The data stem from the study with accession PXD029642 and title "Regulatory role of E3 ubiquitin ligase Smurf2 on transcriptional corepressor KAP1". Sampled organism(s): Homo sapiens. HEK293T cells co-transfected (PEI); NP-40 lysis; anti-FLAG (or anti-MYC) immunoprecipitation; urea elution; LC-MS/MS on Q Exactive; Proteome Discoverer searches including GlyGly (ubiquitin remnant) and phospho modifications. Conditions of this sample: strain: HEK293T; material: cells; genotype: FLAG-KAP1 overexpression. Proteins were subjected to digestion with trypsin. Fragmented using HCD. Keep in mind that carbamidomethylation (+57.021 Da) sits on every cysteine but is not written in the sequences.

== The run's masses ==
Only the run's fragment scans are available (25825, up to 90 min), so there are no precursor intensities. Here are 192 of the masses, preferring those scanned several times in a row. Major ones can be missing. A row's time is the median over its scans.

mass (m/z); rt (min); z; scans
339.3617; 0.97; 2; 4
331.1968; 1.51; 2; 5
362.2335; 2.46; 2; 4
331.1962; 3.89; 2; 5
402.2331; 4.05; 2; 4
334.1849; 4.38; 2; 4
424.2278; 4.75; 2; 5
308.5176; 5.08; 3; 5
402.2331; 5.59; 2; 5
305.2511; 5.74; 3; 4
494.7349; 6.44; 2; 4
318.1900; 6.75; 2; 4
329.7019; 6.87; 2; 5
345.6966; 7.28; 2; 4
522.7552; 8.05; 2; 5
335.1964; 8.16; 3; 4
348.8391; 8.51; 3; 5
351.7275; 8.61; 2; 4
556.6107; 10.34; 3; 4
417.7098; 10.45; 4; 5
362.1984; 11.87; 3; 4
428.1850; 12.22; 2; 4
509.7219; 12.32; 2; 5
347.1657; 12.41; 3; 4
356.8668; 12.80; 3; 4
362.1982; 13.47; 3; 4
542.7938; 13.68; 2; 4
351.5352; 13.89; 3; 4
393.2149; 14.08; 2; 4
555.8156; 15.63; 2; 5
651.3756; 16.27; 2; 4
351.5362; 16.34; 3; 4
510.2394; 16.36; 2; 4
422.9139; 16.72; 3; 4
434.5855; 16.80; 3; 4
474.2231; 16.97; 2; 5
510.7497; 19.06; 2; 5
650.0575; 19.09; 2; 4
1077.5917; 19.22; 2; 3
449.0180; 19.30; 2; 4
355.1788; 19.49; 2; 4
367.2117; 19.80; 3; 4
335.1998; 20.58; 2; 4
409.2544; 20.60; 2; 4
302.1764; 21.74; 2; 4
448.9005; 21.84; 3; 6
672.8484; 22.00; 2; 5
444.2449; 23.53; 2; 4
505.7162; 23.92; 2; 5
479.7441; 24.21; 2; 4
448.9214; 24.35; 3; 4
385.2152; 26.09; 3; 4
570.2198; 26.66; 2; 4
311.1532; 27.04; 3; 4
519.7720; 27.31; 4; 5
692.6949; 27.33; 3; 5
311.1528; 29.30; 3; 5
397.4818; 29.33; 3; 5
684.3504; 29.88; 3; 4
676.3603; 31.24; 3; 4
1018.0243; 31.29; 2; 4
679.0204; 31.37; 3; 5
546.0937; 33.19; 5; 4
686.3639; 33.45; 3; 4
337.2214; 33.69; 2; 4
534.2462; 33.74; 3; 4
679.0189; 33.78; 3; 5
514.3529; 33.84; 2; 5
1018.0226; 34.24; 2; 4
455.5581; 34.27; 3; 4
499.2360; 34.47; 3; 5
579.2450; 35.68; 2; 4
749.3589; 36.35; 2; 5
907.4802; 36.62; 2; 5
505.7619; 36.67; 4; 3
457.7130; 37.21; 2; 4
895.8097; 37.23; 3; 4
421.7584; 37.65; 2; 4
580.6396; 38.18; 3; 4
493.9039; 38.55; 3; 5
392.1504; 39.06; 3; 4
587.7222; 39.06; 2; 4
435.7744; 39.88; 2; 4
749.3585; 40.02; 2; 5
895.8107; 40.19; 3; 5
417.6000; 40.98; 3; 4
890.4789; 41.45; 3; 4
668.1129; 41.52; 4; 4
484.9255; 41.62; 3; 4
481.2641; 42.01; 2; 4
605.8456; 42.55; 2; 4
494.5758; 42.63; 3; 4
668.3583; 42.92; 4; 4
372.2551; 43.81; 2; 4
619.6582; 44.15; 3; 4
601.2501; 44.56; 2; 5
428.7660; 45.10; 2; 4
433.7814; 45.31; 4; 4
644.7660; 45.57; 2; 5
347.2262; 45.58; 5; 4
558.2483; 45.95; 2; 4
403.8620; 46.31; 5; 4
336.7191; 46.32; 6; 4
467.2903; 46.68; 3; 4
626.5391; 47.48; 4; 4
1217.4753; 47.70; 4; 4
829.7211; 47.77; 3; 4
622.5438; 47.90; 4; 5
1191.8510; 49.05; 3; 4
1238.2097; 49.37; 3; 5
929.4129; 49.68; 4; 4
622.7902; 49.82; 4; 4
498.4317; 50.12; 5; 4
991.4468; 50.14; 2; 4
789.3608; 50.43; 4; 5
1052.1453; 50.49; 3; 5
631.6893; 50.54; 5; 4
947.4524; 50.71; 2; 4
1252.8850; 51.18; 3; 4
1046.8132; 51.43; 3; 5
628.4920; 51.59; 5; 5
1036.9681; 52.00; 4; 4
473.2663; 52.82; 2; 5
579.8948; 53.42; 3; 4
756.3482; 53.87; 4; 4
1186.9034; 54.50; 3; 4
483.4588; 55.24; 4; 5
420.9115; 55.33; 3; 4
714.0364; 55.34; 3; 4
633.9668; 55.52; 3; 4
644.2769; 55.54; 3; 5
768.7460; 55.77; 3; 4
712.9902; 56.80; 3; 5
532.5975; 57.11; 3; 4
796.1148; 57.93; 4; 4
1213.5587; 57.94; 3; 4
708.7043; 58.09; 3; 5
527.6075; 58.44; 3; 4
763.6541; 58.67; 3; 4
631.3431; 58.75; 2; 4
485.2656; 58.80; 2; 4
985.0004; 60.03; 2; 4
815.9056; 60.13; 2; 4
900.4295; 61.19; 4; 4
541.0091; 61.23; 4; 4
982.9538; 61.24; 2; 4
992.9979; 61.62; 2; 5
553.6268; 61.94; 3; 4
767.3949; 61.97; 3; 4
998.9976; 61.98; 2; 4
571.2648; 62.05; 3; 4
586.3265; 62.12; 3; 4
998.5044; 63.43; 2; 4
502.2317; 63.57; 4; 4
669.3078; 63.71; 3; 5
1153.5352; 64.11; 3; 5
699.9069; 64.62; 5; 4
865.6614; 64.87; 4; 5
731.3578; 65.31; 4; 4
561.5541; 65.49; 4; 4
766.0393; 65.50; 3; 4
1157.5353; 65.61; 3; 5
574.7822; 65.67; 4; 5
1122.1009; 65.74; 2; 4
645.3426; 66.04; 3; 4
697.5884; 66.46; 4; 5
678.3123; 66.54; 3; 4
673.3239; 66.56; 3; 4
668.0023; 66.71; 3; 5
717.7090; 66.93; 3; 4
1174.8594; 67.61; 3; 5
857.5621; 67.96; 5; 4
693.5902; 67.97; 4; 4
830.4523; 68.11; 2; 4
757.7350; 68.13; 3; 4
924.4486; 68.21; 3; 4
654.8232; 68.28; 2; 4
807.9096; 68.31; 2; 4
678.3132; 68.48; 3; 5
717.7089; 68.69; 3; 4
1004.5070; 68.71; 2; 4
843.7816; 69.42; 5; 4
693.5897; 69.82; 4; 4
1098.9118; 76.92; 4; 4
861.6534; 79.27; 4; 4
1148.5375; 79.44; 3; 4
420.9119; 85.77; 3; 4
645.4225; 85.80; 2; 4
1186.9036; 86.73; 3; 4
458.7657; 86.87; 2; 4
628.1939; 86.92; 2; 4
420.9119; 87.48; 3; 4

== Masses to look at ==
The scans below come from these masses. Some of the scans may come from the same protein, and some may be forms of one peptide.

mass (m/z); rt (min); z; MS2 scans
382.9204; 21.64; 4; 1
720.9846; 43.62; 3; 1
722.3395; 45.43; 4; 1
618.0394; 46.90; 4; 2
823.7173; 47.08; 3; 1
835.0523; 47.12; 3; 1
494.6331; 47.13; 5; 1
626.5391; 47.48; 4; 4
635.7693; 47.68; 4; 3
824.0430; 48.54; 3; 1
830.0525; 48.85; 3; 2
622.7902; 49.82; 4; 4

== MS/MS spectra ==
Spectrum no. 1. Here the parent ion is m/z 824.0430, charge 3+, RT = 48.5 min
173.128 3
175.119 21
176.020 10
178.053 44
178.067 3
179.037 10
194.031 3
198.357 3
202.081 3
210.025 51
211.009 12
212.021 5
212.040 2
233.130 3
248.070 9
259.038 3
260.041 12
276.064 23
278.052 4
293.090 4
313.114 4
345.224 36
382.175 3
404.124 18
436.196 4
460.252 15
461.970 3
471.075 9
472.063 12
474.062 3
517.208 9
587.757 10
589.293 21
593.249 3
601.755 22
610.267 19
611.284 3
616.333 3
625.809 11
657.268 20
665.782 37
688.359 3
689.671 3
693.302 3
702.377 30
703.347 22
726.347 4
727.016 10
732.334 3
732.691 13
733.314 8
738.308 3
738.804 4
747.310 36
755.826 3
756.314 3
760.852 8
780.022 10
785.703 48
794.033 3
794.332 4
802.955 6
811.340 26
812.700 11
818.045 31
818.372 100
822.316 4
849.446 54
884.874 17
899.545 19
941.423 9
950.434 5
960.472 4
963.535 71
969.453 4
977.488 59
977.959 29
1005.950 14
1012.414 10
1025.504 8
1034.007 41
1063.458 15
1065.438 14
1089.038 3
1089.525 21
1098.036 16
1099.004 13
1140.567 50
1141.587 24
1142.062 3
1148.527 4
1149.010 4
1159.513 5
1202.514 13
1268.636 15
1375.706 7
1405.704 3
Candidate: DCQLN(-17.03)AHKDHQYQFLEDAVR (0.70)
From: Transcription intermediary factor 1-beta (TRIM28, Q13263), if the peptide is right
Matched peaks: y1 = 175.119 | a2 = 248.070 | b2 = 276.064 | y3 = 345.224 | b3 = 404.124 | y4 = 460.252 | b4 = 517.208 | y5 = 589.293 | b10-17^2 = 593.249 | b10^2 = 601.755 | y10-18^2 = 625.809 | b11-17^2 = 657.268 | b11^2 = 665.782 | y17^3 = 689.671 | y6 = 702.377 | y11^2 = 703.347 | b12-18^2 = 738.308 | b12-17^2 = 738.804 | b12^2 = 747.310 | y12^2 = 760.852 | y19^3 = 785.703 | b13^2 = 811.340 | precursor-18^3 = 818.045 | precursor-17^3 = 818.372 | b7 = 822.316 | y7 = 849.446 | b14^2 = 884.874 | b15^2 = 941.423 | y8-17 = 960.472 | b16^2 = 1005.950 | y17-17^2 = 1025.504 | y17^2 = 1034.007 | b17^2 = 1063.458 | b9 = 1065.438 | y18-18^2 = 1089.038 | y18-17^2 = 1089.525 | y18^2 = 1098.036 | y9 = 1140.567 | b10 = 1202.514 | y10 = 1268.636 | y11 = 1405.704

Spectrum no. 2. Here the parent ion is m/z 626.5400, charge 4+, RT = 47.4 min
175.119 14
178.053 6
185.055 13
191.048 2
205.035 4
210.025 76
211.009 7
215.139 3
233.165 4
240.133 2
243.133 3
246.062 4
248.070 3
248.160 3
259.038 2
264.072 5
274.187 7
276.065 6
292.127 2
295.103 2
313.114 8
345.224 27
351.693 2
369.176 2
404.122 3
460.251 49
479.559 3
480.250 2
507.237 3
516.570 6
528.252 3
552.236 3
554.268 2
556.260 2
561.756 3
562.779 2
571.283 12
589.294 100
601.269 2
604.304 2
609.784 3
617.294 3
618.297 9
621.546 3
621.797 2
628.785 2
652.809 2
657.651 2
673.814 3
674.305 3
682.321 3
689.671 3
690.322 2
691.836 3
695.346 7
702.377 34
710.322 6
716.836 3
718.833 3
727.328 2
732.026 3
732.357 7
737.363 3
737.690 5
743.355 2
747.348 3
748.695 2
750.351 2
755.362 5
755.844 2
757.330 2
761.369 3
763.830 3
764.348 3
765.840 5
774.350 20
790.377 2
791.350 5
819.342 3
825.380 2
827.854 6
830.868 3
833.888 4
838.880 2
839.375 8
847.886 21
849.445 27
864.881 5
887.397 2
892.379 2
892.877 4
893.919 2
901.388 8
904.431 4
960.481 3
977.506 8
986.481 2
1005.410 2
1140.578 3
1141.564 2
Candidate: DCQLNAH(+15.99)KDHQYQFLEDAVR (0.35) / DCQLNAHKDH(+15.99)QYQFLEDAVR (0.35)
The peaks do not settle the modification site.
From: Transcription intermediary factor 1-beta (TRIM28, Q13263), if the peptide is right
Matched peaks for the leading candidate: y1 = 175.119 | internal LE-28 = 215.139 | internal LE = 243.133 | a2 = 248.070 | y2 = 274.187 | b2 = 276.065 | internal QY = 292.127 | y3 = 345.224 | y6^2 = 351.693 | b3 = 404.122 | y4 = 460.251 | y8-18^2 = 480.250 | b13^3 = 552.236 | y5-18 = 571.283 | y5 = 589.294 | y6 = 702.377 | b12^2 = 763.830 | b13-17^2 = 819.342 | b13^2 = 827.854 | y7 = 849.445 | b14-18^2 = 892.379 | b14-17^2 = 892.877 | b14^2 = 901.388 | y8-17 = 960.481 | y8 = 977.506

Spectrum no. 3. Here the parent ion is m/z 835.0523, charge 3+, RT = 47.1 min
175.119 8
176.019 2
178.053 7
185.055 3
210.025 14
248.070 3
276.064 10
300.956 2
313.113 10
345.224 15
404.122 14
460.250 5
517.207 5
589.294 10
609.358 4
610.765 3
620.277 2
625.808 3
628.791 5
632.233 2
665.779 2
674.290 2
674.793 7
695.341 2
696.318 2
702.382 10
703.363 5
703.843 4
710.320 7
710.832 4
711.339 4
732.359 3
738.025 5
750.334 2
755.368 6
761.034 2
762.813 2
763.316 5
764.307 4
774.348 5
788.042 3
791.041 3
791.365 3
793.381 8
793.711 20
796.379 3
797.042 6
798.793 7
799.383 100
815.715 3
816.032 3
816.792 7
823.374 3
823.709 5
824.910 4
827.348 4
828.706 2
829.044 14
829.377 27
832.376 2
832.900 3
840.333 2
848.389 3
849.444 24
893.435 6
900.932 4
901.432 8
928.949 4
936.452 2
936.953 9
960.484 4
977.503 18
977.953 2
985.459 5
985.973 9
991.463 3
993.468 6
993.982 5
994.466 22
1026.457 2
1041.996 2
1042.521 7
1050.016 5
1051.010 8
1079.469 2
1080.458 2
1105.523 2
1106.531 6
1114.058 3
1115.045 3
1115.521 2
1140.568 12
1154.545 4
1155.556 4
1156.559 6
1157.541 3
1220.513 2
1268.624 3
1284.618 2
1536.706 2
Candidate: DCQLNAHKDH(+15.99)QYQFLEDAVR (0.65)
From: Transcription intermediary factor 1-beta (TRIM28, Q13263), if the peptide is right
Matched peaks: y1 = 175.119 | a2 = 248.070 | b2 = 276.064 | y3 = 345.224 | b3 = 404.122 | y4 = 460.250 | b4 = 517.207 | y5 = 589.294 | y10-18^2 = 625.808 | y6 = 702.382 | y11^2 = 711.339 | precursor-18^3 = 829.044 | precursor-17^3 = 829.377 | y13^2 = 832.900 | y7 = 849.444 | y14^2 = 901.432 | y15^2 = 936.953 | y8-17 = 960.484 | y8 = 977.503 | y16-17^2 = 985.459 | y16^2 = 993.982 | y17-17^2 = 1041.996 | y9 = 1140.568 | y10 = 1268.624 | y12 = 1536.706

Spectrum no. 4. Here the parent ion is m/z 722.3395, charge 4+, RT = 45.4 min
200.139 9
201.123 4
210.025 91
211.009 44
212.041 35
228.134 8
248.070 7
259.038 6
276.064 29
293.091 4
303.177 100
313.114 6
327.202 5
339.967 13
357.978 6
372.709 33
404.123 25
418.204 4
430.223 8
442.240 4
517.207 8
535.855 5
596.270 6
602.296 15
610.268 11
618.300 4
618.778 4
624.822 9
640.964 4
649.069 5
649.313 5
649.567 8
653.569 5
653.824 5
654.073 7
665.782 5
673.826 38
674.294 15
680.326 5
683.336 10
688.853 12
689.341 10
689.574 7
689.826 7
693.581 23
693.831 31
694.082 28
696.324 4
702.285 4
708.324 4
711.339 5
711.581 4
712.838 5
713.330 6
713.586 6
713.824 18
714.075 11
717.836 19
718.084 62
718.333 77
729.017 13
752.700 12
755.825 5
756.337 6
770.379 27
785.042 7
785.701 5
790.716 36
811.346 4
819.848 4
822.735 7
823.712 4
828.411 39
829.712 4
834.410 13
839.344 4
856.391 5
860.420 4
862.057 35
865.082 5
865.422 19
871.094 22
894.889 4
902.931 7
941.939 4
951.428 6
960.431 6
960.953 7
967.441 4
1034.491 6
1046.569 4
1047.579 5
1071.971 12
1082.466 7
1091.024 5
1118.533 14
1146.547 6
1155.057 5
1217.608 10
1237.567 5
Candidate: DCQLNAHKDHQYQFLEDAVRN(+0.98)QR (0.95)
From: Transcription intermediary factor 1-beta (TRIM28, Q13263)
Matched peaks: internal LN-28 = 200.139 | internal LN = 228.134 | a2 = 248.070 | b2 = 276.064 | y2 = 303.177 | y6^2 = 372.709 | b3 = 404.123 | y3 = 418.204 | y7^2 = 430.223 | internal DAVR = 442.240 | b4 = 517.207 | y14^3 = 602.296 | b10^2 = 610.268 | y10^2 = 624.822 | y21^4 = 653.569 | y21^4 isotope = 653.824 | y21^4 2nd isotope = 654.073 | b11-17^2 = 665.782 | b11^2 = 674.294 | y16^3 = 683.336 | y11^2 = 688.853 | y22^4 = 693.581 | y22^4 isotope = 693.831 | y22^4 2nd isotope = 694.082 | b6 = 702.285 | precursor-18^4 = 717.836 | precursor-17^4 = 718.084 | precursor-17^4 isotope = 718.333 | y17^3 = 729.017 | y18^3 = 752.700 | b12^2 = 755.825 | y12^2 = 770.379 | y19^3 = 790.716 | b13-17^2 = 811.346 | b13^2 = 819.848 | b20^3 = 823.712 | y20^3 = 828.411 | y13^2 = 834.410 | b7 = 839.344 | b21^3 = 862.057 | y21^3 = 871.094 | y14^2 = 902.931 | b8 = 967.441 | b17^2 = 1071.971 | b9 = 1082.466

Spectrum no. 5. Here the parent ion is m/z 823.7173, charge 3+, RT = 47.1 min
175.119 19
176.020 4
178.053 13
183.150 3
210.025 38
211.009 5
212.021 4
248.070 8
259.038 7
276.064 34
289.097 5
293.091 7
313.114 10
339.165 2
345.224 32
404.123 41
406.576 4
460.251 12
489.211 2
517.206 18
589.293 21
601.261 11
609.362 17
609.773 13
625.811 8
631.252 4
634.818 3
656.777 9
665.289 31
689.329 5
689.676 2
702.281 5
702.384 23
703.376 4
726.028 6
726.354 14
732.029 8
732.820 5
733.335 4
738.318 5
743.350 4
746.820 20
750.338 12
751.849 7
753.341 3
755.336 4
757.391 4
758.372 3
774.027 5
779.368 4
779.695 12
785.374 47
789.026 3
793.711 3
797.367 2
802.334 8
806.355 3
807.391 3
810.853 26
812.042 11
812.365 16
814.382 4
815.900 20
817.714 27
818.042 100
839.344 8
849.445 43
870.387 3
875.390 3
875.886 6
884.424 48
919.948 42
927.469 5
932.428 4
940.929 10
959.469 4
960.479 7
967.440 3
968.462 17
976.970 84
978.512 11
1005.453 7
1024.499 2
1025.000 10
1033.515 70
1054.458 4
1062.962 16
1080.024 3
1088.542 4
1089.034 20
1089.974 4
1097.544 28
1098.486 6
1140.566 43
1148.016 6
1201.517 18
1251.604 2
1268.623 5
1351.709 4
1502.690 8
Relative to scan 4, the neutral mass is about 417.20 Da lighter. Recurring here: scan 4's b2, b3, b4, b6, b7 and b8. Shifted by that mass, divided by the ion's charge: scan 4's y21^3 to 732.029 (y18^3 here).
Candidate: DCQLNAHKD(-18.01)HQYQFLEDAVR (0.90)
From: Transcription intermediary factor 1-beta (TRIM28, Q13263)
Matched peaks: y1 = 175.119 | a2 = 248.070 | b2 = 276.064 | internal CQ = 289.097 | y3 = 345.224 | b3 = 404.123 | y4 = 460.251 | a4 = 489.211 | b4 = 517.206 | y5 = 589.293 | b10^2 = 601.261 | y10-18^2 = 625.811 | b5 = 631.252 | y10^2 = 634.818 | b11-17^2 = 656.777 | b11^2 = 665.289 | b6 = 702.281 | y6 = 702.384 | y18^3 = 732.029 | b12^2 = 746.820 | y12^2 = 751.849 | y19^3 = 785.374 | b13-17^2 = 802.334 | y13-17^2 = 807.391 | b13^2 = 810.853 | y13^2 = 815.900 | precursor-18^3 = 817.714 | precursor-17^3 = 818.042 | b7 = 839.344 | y7 = 849.445 | b14-18^2 = 875.390 | b14-18^2 isotope = 875.886 | y14^2 = 884.424 | y15^2 = 919.948 | b15^2 = 940.929 | y8-17 = 960.479 | b8 = 967.440 | y16-17^2 = 968.462 | y16^2 = 976.970 | b16^2 = 1005.453 | y17-18^2 = 1024.499 | y17-17^2 = 1025.000 | y17^2 = 1033.515 | b17-17^2 = 1054.458 | b17^2 = 1062.962 | y18-18^2 = 1088.542 | y18-17^2 = 1089.034 | b18-17^2 = 1089.974 | y18^2 = 1097.544 | b18^2 = 1098.486 | y9 = 1140.566 | b19^2 = 1148.016 | b10 = 1201.517 | y10-17 = 1251.604 | y10 = 1268.623 | y12 = 1502.690

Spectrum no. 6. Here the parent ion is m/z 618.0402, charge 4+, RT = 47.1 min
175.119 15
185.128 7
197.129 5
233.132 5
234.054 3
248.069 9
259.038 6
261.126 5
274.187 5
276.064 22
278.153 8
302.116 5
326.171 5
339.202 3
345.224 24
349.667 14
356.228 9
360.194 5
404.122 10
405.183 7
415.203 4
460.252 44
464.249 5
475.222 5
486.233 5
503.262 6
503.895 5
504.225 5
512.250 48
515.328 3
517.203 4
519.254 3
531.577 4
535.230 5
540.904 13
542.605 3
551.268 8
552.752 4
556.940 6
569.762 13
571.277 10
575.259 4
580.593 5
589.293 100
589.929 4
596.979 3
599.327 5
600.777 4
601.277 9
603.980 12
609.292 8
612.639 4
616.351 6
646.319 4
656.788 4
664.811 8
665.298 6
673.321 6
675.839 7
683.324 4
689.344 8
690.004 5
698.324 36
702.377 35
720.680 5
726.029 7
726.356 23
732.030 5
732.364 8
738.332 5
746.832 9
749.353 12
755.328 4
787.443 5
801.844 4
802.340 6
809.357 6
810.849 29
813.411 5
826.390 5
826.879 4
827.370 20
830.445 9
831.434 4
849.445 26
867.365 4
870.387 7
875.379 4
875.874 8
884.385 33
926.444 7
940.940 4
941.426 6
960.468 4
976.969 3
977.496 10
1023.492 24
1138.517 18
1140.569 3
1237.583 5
Same neutral mass as scan 5, at another charge and at about the same time. Recurring here: that scan's y3, y4, y5, y6, y7, y9, y16^2 and y18^3.
Candidate: DCQLNAHKD(-18.01)HQYQFLEDAVR (0.75)
From: Transcription intermediary factor 1-beta (TRIM28, Q13263), if the peptide is right
Matched peaks: y1 = 175.119 | a2 = 248.069 | y2 = 274.187 | b2 = 276.064 | y3 = 345.224 | b3 = 404.122 | y4 = 460.252 | b8-18^2 = 475.222 | b4 = 517.203 | b13^3 = 540.904 | y5-18 = 571.277 | y5 = 589.293 | b14^3 = 589.929 | y17^3 = 689.344 | y6 = 702.377 | y18^3 = 732.030 | y18^3 isotope = 732.364 | b13-18^2 = 801.844 | b13-17^2 = 802.340 | b13^2 = 810.849 | y7-18 = 831.434 | y7 = 849.445 | b14-18^2 = 875.379 | b14-17^2 = 875.874 | b14^2 = 884.385 | y16^2 = 976.969 | y8 = 977.496 | y9 = 1140.569

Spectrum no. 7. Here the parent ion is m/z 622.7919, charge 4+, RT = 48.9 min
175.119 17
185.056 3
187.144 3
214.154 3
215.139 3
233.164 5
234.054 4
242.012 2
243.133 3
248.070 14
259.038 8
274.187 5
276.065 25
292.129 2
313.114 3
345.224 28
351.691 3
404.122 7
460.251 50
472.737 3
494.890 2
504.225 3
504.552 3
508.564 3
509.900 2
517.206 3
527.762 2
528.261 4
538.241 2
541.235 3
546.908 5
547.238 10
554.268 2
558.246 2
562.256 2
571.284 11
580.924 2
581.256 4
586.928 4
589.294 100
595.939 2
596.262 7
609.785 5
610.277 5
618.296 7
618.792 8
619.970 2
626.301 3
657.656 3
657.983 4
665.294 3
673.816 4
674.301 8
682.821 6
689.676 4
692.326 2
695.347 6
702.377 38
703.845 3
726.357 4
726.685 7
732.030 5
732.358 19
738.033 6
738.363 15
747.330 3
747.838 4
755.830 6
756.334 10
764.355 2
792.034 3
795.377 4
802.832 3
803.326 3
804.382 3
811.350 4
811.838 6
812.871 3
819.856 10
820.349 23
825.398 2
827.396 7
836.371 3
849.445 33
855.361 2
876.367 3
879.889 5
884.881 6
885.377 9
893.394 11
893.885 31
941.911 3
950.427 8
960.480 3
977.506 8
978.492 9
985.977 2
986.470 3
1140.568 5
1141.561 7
Candidate: DCQLNAHKDHQYQFLEDAVR via the M+1 peak (0.75) / DCQLNAHKDHQYQ(+0.98)FLEDAVR (0.05) / DCQLNAHKDHQ(+0.98)YQFLEDAVR (0.05)
From: Transcription intermediary factor 1-beta (TRIM28, Q13263)
Matched peaks for the leading candidate: y1 = 175.119 | internal LE-28 = 215.139 | internal LE = 243.133 | a2 = 248.070 | y2 = 274.187 | b2 = 276.065 | internal QY = 292.129 | y3 = 345.224 | y6^2 = 351.691 | b3 = 404.122 | y4 = 460.251 | b12^3 = 504.225 | b4 = 517.206 | b13^3 = 546.908 | b13^3 isotope = 547.238 | y5-18 = 571.284 | y5 = 589.294 | y10-17^2 = 626.301 | y16^3 = 657.656 | b11-18^2 = 665.294 | b11^2 = 674.301 | y17^3 = 695.347 | y6 = 702.377 | y18^3 = 738.033 | y18^3 isotope = 738.363 | b12^2 = 755.830 | b12^2 isotope = 756.334 | b13-17^2 = 811.350 | b13^2 = 819.856 | y7 = 849.445 | b14-17^2 = 884.881 | b14-17^2 isotope = 885.377 | b14^2 = 893.394 | y8-17 = 960.480 | y8 = 977.506 | y16^2 = 985.977 | y16^2 isotope = 986.470 | y9 = 1140.568

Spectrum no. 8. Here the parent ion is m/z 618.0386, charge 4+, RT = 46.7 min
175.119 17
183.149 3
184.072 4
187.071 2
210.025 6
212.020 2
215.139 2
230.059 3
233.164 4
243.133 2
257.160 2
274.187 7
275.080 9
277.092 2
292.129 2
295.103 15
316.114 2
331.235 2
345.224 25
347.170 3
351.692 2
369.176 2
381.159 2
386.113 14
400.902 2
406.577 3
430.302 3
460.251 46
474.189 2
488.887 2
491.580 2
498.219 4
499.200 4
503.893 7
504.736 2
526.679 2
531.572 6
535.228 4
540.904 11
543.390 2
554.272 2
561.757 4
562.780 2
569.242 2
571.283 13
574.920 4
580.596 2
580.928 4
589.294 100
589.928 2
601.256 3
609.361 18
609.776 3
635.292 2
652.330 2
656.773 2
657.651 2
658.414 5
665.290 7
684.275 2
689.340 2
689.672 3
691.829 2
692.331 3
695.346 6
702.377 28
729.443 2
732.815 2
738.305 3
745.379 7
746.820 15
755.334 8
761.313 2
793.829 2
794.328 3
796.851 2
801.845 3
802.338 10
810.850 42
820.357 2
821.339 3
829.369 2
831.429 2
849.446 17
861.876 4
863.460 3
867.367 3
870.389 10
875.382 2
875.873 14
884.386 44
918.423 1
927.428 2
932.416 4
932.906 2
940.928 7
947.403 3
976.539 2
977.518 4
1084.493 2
Same neutral mass as scan 5, in a different charge state and at about the same time. A modification may sit on another residue here, which would move the fragments between the two sites. The peaks in common include scan 5's b13^2, b15^2, y1, y3, y4, y5, y6 and y7.
Candidate: D(-18.01)CQLNAHKDHQYQFLEDAVR (0.85)
From: Transcription intermediary factor 1-beta (TRIM28, Q13263)
Matched peaks: y1 = 175.119 | internal DA = 187.071 | internal LE-28 = 215.139 | a2 = 230.059 | internal LE = 243.133 | y2-17 = 257.160 | y2 = 274.187 | internal QY = 292.129 | internal EDA = 316.114 | y3 = 345.224 | y6^2 = 351.692 | b3 = 386.113 | y4 = 460.251 | b12^3 = 498.219 | b4 = 499.200 | b13^3 = 540.904 | y5-18 = 571.283 | y5 = 589.294 | b14^3 = 589.928 | b10^2 = 601.256 | b11-17^2 = 656.773 | y16^3 = 657.651 | b11^2 = 665.290 | b6 = 684.275 | y17^3 = 695.346 | y6 = 702.377 | b12-17^2 = 738.305 | b12^2 = 746.820 | b13-18^2 = 801.845 | b13-17^2 = 802.338 | b13^2 = 810.850 | b7 = 821.339 | y7-18 = 831.429 | y7 = 849.446 | b14-18^2 = 875.382 | b14-17^2 = 875.873 | b14^2 = 884.386 | b15^2 = 940.928

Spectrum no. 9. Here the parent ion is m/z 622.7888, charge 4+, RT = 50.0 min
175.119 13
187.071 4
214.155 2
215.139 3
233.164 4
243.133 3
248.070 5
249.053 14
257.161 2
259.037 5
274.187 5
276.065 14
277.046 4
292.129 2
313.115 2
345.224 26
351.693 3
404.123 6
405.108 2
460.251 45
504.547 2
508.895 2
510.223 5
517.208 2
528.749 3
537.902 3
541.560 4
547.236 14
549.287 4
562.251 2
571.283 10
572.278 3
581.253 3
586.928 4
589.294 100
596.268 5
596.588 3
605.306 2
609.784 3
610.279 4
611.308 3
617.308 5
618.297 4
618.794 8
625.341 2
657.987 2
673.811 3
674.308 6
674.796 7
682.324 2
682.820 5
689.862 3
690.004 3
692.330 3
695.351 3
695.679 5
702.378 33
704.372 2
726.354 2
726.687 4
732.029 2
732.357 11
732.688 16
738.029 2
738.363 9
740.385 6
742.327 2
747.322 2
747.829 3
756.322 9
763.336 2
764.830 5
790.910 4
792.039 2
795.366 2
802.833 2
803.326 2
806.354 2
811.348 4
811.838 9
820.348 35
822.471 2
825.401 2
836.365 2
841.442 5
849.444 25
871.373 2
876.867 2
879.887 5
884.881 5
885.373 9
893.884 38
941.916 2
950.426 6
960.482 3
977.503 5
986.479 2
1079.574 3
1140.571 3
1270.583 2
Relative to scan 4, the neutral mass is about 398.20 Da lighter. The peaks in common include scan 4's b2, b3 and b4. Moved by the same mass, divided by the ion's charge: that scan's y19^3 to 657.987 (y16^3 here), y20^3 to 695.679 (y17^3 here), y21^3 to 738.363 (y18^3 here).
Candidate: DCQLNAHKDHQ(+0.98)YQFLEDAVR (0.65) / DCQLN(+0.98)AHKDHQYQFLEDAVR (0.25)
The peaks do not settle the modification site.
From: Transcription intermediary factor 1-beta (TRIM28, Q13263)
Matched peaks for the leading candidate: y1 = 175.119 | internal DA = 187.071 | internal LE-28 = 215.139 | internal LE = 243.133 | a2 = 248.070 | y2-17 = 257.161 | y2 = 274.187 | b2 = 276.065 | internal YQ = 292.129 | y3 = 345.224 | y6^2 = 351.693 | b3 = 404.123 | y4 = 460.251 | b12^3 = 504.547 | b4 = 517.208 | b13^3 = 547.236 | y5-18 = 571.283 | y5 = 589.294 | y16^3 = 657.987 | b11^2 = 674.796 | y17^3 = 695.679 | y6 = 702.378 | y18^3 = 738.363 | b12-18^2 = 747.322 | b12-18^2 isotope = 747.829 | b12^2 = 756.322 | b13-18^2 = 811.348 | b13-17^2 = 811.838 | b13^2 = 820.348 | y13^2 = 825.401 | y7 = 849.444 | b14-18^2 = 884.881 | b14-17^2 = 885.373 | b14^2 = 893.884 | b15-17^2 = 941.916 | b15^2 = 950.426 | y8-17 = 960.482 | y8 = 977.503 | y16^2 = 986.479 | y9 = 1140.571

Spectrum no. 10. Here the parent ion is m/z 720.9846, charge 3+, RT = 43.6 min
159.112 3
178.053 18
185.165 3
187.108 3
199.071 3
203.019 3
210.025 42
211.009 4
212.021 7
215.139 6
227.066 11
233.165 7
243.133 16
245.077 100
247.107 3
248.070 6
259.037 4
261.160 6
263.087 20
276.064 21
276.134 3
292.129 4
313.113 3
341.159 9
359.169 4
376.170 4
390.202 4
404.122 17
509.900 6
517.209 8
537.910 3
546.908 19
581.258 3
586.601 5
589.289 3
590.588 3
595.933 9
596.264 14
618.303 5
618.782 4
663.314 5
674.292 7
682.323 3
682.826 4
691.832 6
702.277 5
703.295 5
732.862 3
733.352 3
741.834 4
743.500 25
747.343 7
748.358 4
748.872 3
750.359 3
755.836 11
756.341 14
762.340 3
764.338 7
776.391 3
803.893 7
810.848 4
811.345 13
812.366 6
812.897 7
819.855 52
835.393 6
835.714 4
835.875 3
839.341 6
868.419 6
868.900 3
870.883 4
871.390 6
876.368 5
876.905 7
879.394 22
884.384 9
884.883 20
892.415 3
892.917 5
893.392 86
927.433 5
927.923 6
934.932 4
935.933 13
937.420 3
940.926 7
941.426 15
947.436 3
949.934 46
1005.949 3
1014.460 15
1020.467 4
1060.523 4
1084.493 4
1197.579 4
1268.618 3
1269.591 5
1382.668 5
Against scan 5, the neutral mass is about 308.20 Da lighter. Recurring here: that scan's b2, b3, b4 and b7.
Candidate: DCQLNAHKDHQYQFLED (0.99)
From: Transcription intermediary factor 1-beta (TRIM28, Q13263)
Matched peaks: internal LE-28 = 215.139 | internal FL-28 = 233.165 | internal LE = 243.133 | y2-18 = 245.077 | a2 = 248.070 | internal FL = 261.160 | y2 = 263.087 | b2 = 276.064 | internal QF = 276.134 | internal QY = 292.129 | y3 = 376.170 | internal FLE = 390.202 | b3 = 404.122 | b4 = 517.209 | b11^2 = 674.292 | b13-18^2 = 810.848 | b13-17^2 = 811.345 | b13^2 = 819.855 | b7 = 839.341 | b14-18^2 = 884.384 | b14-17^2 = 884.883 | b14^2 = 893.392 | y15-17^2 = 934.932 | b15-18^2 = 940.926 | b15-17^2 = 941.426 | b15^2 = 949.934 | b16-17^2 = 1005.949 | b16^2 = 1014.460

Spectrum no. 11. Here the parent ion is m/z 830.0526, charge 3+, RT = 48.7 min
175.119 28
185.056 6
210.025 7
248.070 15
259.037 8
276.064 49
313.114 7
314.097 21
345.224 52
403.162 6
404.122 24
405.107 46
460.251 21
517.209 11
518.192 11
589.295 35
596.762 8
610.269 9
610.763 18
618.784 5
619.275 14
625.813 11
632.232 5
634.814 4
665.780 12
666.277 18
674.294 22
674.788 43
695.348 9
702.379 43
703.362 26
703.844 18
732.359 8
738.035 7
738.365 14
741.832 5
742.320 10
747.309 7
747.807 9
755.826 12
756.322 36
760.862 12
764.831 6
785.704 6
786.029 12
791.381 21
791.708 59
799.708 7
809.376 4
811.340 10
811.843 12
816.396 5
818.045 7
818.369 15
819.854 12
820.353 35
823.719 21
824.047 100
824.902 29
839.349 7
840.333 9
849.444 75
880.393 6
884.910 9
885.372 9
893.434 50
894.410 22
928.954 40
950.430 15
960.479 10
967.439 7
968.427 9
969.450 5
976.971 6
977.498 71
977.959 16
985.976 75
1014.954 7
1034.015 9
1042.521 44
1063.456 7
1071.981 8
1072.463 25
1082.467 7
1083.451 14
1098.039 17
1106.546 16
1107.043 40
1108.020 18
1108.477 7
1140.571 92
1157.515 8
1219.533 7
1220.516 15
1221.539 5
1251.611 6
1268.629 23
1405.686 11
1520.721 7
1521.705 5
Relative to scan 5, the neutral mass is about 19.01 Da heavier. The peaks in common include scan 5's y3, y4, y5, y6, y7, y9, y10 and y10^2. Moved by the same mass, divided by the ion's charge: that scan's b10 to 1220.516, b10^2 to 610.763, b11^2 to 674.788, b12^2 to 756.322, b13^2 to 820.353.
Candidate: DCQ(+0.98)LNAHKDHQYQFLEDAVR (0.99)
From: Transcription intermediary factor 1-beta (TRIM28, Q13263)
Matched peaks: y1 = 175.119 | a2 = 248.070 | b2 = 276.064 | y3 = 345.224 | internal CQ(+0.98)L = 403.162 | b3 = 405.107 | y4 = 460.251 | internal CQ(+0.98)LN = 517.209 | b4 = 518.192 | y5 = 589.295 | b10^2 = 610.763 | y10-18^2 = 625.813 | b5 = 632.232 | y10^2 = 634.814 | b11-18^2 = 665.780 | b11-17^2 = 666.277 | b11^2 = 674.788 | y17^3 = 695.348 | y6 = 702.379 | y18^3 = 738.365 | b12-18^2 = 747.309 | b12-17^2 = 747.807 | b12^2 = 756.322 | y12^2 = 760.862 | y19^3 = 791.708 | b13-18^2 = 811.340 | b13-17^2 = 811.843 | y13-17^2 = 816.396 | b13^2 = 820.353 | precursor-18^3 = 824.047 | y13^2 = 824.902 | b7 = 840.333 | y7 = 849.444 | b14-17^2 = 885.372 | y14^2 = 893.434 | y15^2 = 928.954 | b15^2 = 950.430 | y8-17 = 960.479 | b8 = 968.427 | y16-18^2 = 976.971 | y8 = 977.498 | y16^2 = 985.976 | b16^2 = 1014.954 | y17-17^2 = 1034.015 | y17^2 = 1042.521 | b17-18^2 = 1063.456 | b17^2 = 1072.463 | b9 = 1083.451 | y18-18^2 = 1098.039 | y18^2 = 1107.043 | y9 = 1140.571 | b19^2 = 1157.515 | b10 = 1220.516 | y10-17 = 1251.611 | y10 = 1268.629 | y11 = 1405.686 | y12 = 1520.721

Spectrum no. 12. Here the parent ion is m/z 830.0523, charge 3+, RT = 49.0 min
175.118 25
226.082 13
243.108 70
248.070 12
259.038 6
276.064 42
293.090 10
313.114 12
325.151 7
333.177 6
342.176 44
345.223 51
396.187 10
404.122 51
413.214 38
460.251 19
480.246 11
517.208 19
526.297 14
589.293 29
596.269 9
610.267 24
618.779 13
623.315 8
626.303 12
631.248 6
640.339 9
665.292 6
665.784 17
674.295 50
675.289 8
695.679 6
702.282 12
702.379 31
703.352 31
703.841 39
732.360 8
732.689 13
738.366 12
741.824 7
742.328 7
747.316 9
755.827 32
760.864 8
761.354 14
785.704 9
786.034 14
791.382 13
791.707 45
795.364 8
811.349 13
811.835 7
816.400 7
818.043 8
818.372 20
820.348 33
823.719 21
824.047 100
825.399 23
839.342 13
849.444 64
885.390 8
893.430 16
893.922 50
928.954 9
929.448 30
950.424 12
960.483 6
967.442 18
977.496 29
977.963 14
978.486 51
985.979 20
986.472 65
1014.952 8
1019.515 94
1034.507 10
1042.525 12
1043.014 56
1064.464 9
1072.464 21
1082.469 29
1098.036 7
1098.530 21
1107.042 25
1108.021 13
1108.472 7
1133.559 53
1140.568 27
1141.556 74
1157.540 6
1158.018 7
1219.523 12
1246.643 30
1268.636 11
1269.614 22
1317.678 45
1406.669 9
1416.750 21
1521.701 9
The same precursor as scan 11 and at about the same time. A modification may sit on another residue here, which would move the fragments between the two sites. Shared peaks include that scan's y3, y4, y5, y6, y7, y18^2, y18^3 and y19^3.
Candidate: DCQLNAHKDHQYQ(+0.98)FLEDAVR (0.99)
From: Transcription intermediary factor 1-beta (TRIM28, Q13263)
Matched peaks: y1 = 175.118 | a2 = 248.070 | b2 = 276.064 | y3 = 345.223 | b3 = 404.122 | y4 = 460.251 | b4 = 517.208 | y5 = 589.293 | b10^2 = 610.267 | y10-18^2 = 626.303 | b5 = 631.248 | b11-18^2 = 665.292 | b11-17^2 = 665.784 | b11^2 = 674.295 | y17^3 = 695.679 | b6 = 702.282 | y6 = 702.379 | y11^2 = 703.841 | y18^3 = 738.366 | b12-17^2 = 747.316 | b12^2 = 755.827 | y12^2 = 761.354 | y19^3 = 791.707 | b13-18^2 = 811.349 | b13-17^2 = 811.835 | y13-18^2 = 816.400 | b13^2 = 820.348 | precursor-18^3 = 824.047 | y13^2 = 825.399 | b7 = 839.342 | y7 = 849.444 | y14^2 = 893.922 | y15^2 = 929.448 | b15^2 = 950.424 | y8-18 = 960.483 | b8 = 967.442 | y16-17^2 = 977.963 | y8 = 978.486 | y16^2 = 986.472 | b16^2 = 1014.952 | y17-17^2 = 1034.507 | y17^2 = 1043.014 | b9-18 = 1064.464 | b17^2 = 1072.464 | b9 = 1082.469 | y18-18^2 = 1098.036 | y18-17^2 = 1098.530 | y18^2 = 1107.042 | y9 = 1141.556 | b10 = 1219.523 | y10 = 1269.614 | y11 = 1406.669 | y12 = 1521.701

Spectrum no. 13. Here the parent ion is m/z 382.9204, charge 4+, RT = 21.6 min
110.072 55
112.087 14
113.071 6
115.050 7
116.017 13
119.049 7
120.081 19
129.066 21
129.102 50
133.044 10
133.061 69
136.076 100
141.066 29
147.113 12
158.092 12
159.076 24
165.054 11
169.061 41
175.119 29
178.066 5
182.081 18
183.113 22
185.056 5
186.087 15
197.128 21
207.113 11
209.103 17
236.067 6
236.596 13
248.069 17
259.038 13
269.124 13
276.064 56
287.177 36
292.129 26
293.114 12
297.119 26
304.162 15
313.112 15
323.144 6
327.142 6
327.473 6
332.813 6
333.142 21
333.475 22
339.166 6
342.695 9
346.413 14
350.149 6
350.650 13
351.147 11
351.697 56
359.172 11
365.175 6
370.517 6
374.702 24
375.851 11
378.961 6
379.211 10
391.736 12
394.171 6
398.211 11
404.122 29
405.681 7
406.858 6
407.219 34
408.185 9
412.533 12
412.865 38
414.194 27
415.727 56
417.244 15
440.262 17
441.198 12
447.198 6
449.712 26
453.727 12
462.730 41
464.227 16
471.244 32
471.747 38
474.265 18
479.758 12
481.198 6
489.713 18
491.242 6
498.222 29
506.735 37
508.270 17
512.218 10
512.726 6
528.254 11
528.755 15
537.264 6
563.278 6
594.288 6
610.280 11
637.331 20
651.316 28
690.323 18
Relative to scan 5, this peptide measures about 940.48 Da lighter. Shared peaks include that scan's b2 and b3. Shifted by that mass, divided by the ion's charge: scan 5's y14^2 to 414.194 (y6^2 here), y15^2 to 449.712 (y7^2 here), y16^2 to 506.735 (y8^2 here), y17^2 to 563.278 (y9^2 here).
Candidate: DCQLNAHKDHQY (0.99)
From: Transcription intermediary factor 1-beta (TRIM28, Q13263)
Matched peaks: imm(H) = 110.072 | imm(C(cam)) = 133.044 | imm(Y) = 136.076 | y1 = 182.081 | a2 = 248.069 | b2 = 276.064 | y2-18 = 292.129 | y2-17 = 293.114 | internal NAH = 323.144 | y9^3 = 375.851 | b3 = 404.122 | y6-17^2 = 405.681 | y6^2 = 414.194 | y7-17^2 = 441.198 | y3 = 447.198 | y7^2 = 449.712 | y8-17^2 = 498.222 | y8^2 = 506.735 | y9^2 = 563.278 | y5 = 690.323

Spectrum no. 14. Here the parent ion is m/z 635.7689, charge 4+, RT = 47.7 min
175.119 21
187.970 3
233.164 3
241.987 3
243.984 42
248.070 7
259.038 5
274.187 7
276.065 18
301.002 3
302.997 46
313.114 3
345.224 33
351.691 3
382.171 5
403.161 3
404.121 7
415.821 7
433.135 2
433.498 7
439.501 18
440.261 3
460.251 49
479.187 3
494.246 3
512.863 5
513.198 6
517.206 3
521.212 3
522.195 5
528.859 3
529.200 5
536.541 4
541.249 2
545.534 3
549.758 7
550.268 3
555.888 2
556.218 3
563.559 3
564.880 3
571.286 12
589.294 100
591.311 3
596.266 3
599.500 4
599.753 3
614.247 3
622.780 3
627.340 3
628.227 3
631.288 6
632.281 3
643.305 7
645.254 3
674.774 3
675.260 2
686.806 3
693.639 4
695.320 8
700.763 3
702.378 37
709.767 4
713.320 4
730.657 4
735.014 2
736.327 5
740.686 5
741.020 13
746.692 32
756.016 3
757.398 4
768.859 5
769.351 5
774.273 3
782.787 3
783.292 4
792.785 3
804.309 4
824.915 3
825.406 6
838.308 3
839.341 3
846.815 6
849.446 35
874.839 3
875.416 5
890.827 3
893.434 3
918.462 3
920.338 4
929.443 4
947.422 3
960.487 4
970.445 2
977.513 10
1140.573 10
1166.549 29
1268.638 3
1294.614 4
Candidate: unknown

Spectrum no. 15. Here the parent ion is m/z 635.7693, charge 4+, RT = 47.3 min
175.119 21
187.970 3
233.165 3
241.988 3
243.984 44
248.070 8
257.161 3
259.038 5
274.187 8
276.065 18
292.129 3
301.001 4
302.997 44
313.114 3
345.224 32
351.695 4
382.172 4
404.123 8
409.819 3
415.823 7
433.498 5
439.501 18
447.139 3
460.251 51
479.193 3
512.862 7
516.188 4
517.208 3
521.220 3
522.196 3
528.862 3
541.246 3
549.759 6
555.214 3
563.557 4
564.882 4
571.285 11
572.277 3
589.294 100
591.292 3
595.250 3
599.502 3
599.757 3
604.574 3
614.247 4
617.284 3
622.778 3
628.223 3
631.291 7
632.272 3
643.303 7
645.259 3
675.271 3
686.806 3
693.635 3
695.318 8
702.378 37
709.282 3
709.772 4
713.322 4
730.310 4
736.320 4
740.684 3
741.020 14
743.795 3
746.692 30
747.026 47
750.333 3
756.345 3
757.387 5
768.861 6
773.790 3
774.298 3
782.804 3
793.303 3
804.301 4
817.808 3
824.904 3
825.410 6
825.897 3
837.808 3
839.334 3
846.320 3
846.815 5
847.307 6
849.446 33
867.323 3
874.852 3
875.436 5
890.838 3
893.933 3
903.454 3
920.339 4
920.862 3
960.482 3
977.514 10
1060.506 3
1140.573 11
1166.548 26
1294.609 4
Relative to scan 11, this peptide measures about 51.91 Da heavier. Shared peaks include that scan's y1, y3, y4, y5, y6, y7, y8 and y9. Moved by the same mass, divided by the ion's charge: that scan's b13^2 to 846.320.
Candidate: DCQLNAHKDHQYQFLEDAVR with an iron(III) ion in place of three protons (+52.911 Da) (unlocalised) (0.90)
From: Transcription intermediary factor 1-beta (TRIM28, Q13263)
Matched peaks: y1 = 175.119 | a2 = 248.070 | y2-17 = 257.161 | y2 = 274.187 | b2 = 276.065 | internal QY = 292.129 | y3 = 345.224 | y6^2 = 351.695 | b3 = 404.123 | y4 = 460.251 | b4 = 517.208 | y5-18 = 571.285 | y5 = 589.294 | y6 = 702.378 | b13^2 = 846.320 | b13^2 isotope = 846.815 | y7 = 849.446 | y8-17 = 960.482 | y8 = 977.514 | y9 = 1140.573

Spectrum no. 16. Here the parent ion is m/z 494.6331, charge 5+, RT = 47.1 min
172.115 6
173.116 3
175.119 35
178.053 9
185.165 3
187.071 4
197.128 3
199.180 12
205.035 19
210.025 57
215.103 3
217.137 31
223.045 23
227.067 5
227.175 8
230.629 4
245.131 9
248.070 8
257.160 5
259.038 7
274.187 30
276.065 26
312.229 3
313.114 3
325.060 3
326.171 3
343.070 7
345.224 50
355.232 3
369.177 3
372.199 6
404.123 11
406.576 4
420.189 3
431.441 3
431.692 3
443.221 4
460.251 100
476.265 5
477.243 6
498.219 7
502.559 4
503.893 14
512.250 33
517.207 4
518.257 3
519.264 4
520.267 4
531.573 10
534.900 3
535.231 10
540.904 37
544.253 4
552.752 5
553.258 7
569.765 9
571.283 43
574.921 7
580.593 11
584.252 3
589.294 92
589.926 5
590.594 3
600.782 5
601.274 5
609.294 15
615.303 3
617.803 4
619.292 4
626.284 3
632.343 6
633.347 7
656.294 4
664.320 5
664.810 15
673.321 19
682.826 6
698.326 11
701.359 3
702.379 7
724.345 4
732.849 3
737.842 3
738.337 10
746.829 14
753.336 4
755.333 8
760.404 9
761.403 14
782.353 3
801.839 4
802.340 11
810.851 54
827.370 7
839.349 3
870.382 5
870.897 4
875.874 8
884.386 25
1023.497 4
Same neutral mass as scan 5, in a different charge state and at about the same time. Shared peaks include that scan's b7, b12^2, b13^2, y1, y3, y4, y5 and y6.
Candidate: DCQLNAHKD(-18.01)HQYQFLEDAVR (0.80)
From: Transcription intermediary factor 1-beta (TRIM28, Q13263), if the peptide is right
Matched peaks: y3^2 = 173.116 | y1 = 175.119 | internal DA = 187.071 | y4^2 = 230.629 | a2 = 248.070 | y2-17 = 257.160 | y2 = 274.187 | b2 = 276.065 | y3 = 345.224 | b3 = 404.123 | internal QYQ = 420.189 | y4-17 = 443.221 | y4 = 460.251 | b12^3 = 498.219 | b4 = 517.207 | internal QFLE = 518.257 | b13^3 = 540.904 | y5-18 = 571.283 | y5 = 589.294 | b14^3 = 589.926 | y6 = 702.379 | b12^2 = 746.829 | b13-18^2 = 801.839 | b13-17^2 = 802.340 | b13^2 = 810.851 | b7 = 839.349 | b14-17^2 = 875.874 | b14^2 = 884.386

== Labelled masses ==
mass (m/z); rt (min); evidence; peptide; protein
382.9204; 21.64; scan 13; DCQLNAHKDHQY; TRIM28
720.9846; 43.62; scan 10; DCQLNAHKDHQYQFLED; TRIM28
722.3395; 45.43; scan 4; DCQLNAHKDHQYQFLEDAVRN(+0.98)QR; TRIM28
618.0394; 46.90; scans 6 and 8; D(-18.01)CQLNAHKDHQYQFLEDAVR; TRIM28
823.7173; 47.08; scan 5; DCQLNAHKD(-18.01)HQYQFLEDAVR; TRIM28
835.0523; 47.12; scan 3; DCQLNAHKDH(+15.99)QYQFLEDAVR (uncertain); TRIM28, if the peptide is right
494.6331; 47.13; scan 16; DCQLNAHKD(-18.01)HQYQFLEDAVR (uncertain); TRIM28, if the peptide is right
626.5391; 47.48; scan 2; DCQLNAH(+15.99)KDHQYQFLEDAVR (only a guess); TRIM28, if the peptide is right
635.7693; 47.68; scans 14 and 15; DCQLNAHKDHQYQFLEDAVR, carrying an iron(III) ion in place of three protons (+52.911 Da) at an undetermined site; TRIM28
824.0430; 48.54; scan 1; DCQLN(-17.03)AHKDHQYQFLEDAVR (uncertain); TRIM28, if the peptide is right
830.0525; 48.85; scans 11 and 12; DCQLNAHKDHQYQ(+0.98)FLEDAVR; TRIM28
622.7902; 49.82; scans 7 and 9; DCQLNAHKDHQYQFLEDAVR via the M+1 peak (modification uncertain); TRIM28

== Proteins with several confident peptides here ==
- Scans 4, 5, 7, 8, 9, 10, 11, 12, 13 and 15: 4 peptides of Transcription intermediary factor 1-beta (TRIM28, Q13263). These scans cover residues 231-253 of its 835 residues. Scans 1, 2, 3, 6 and 16 may belong here too.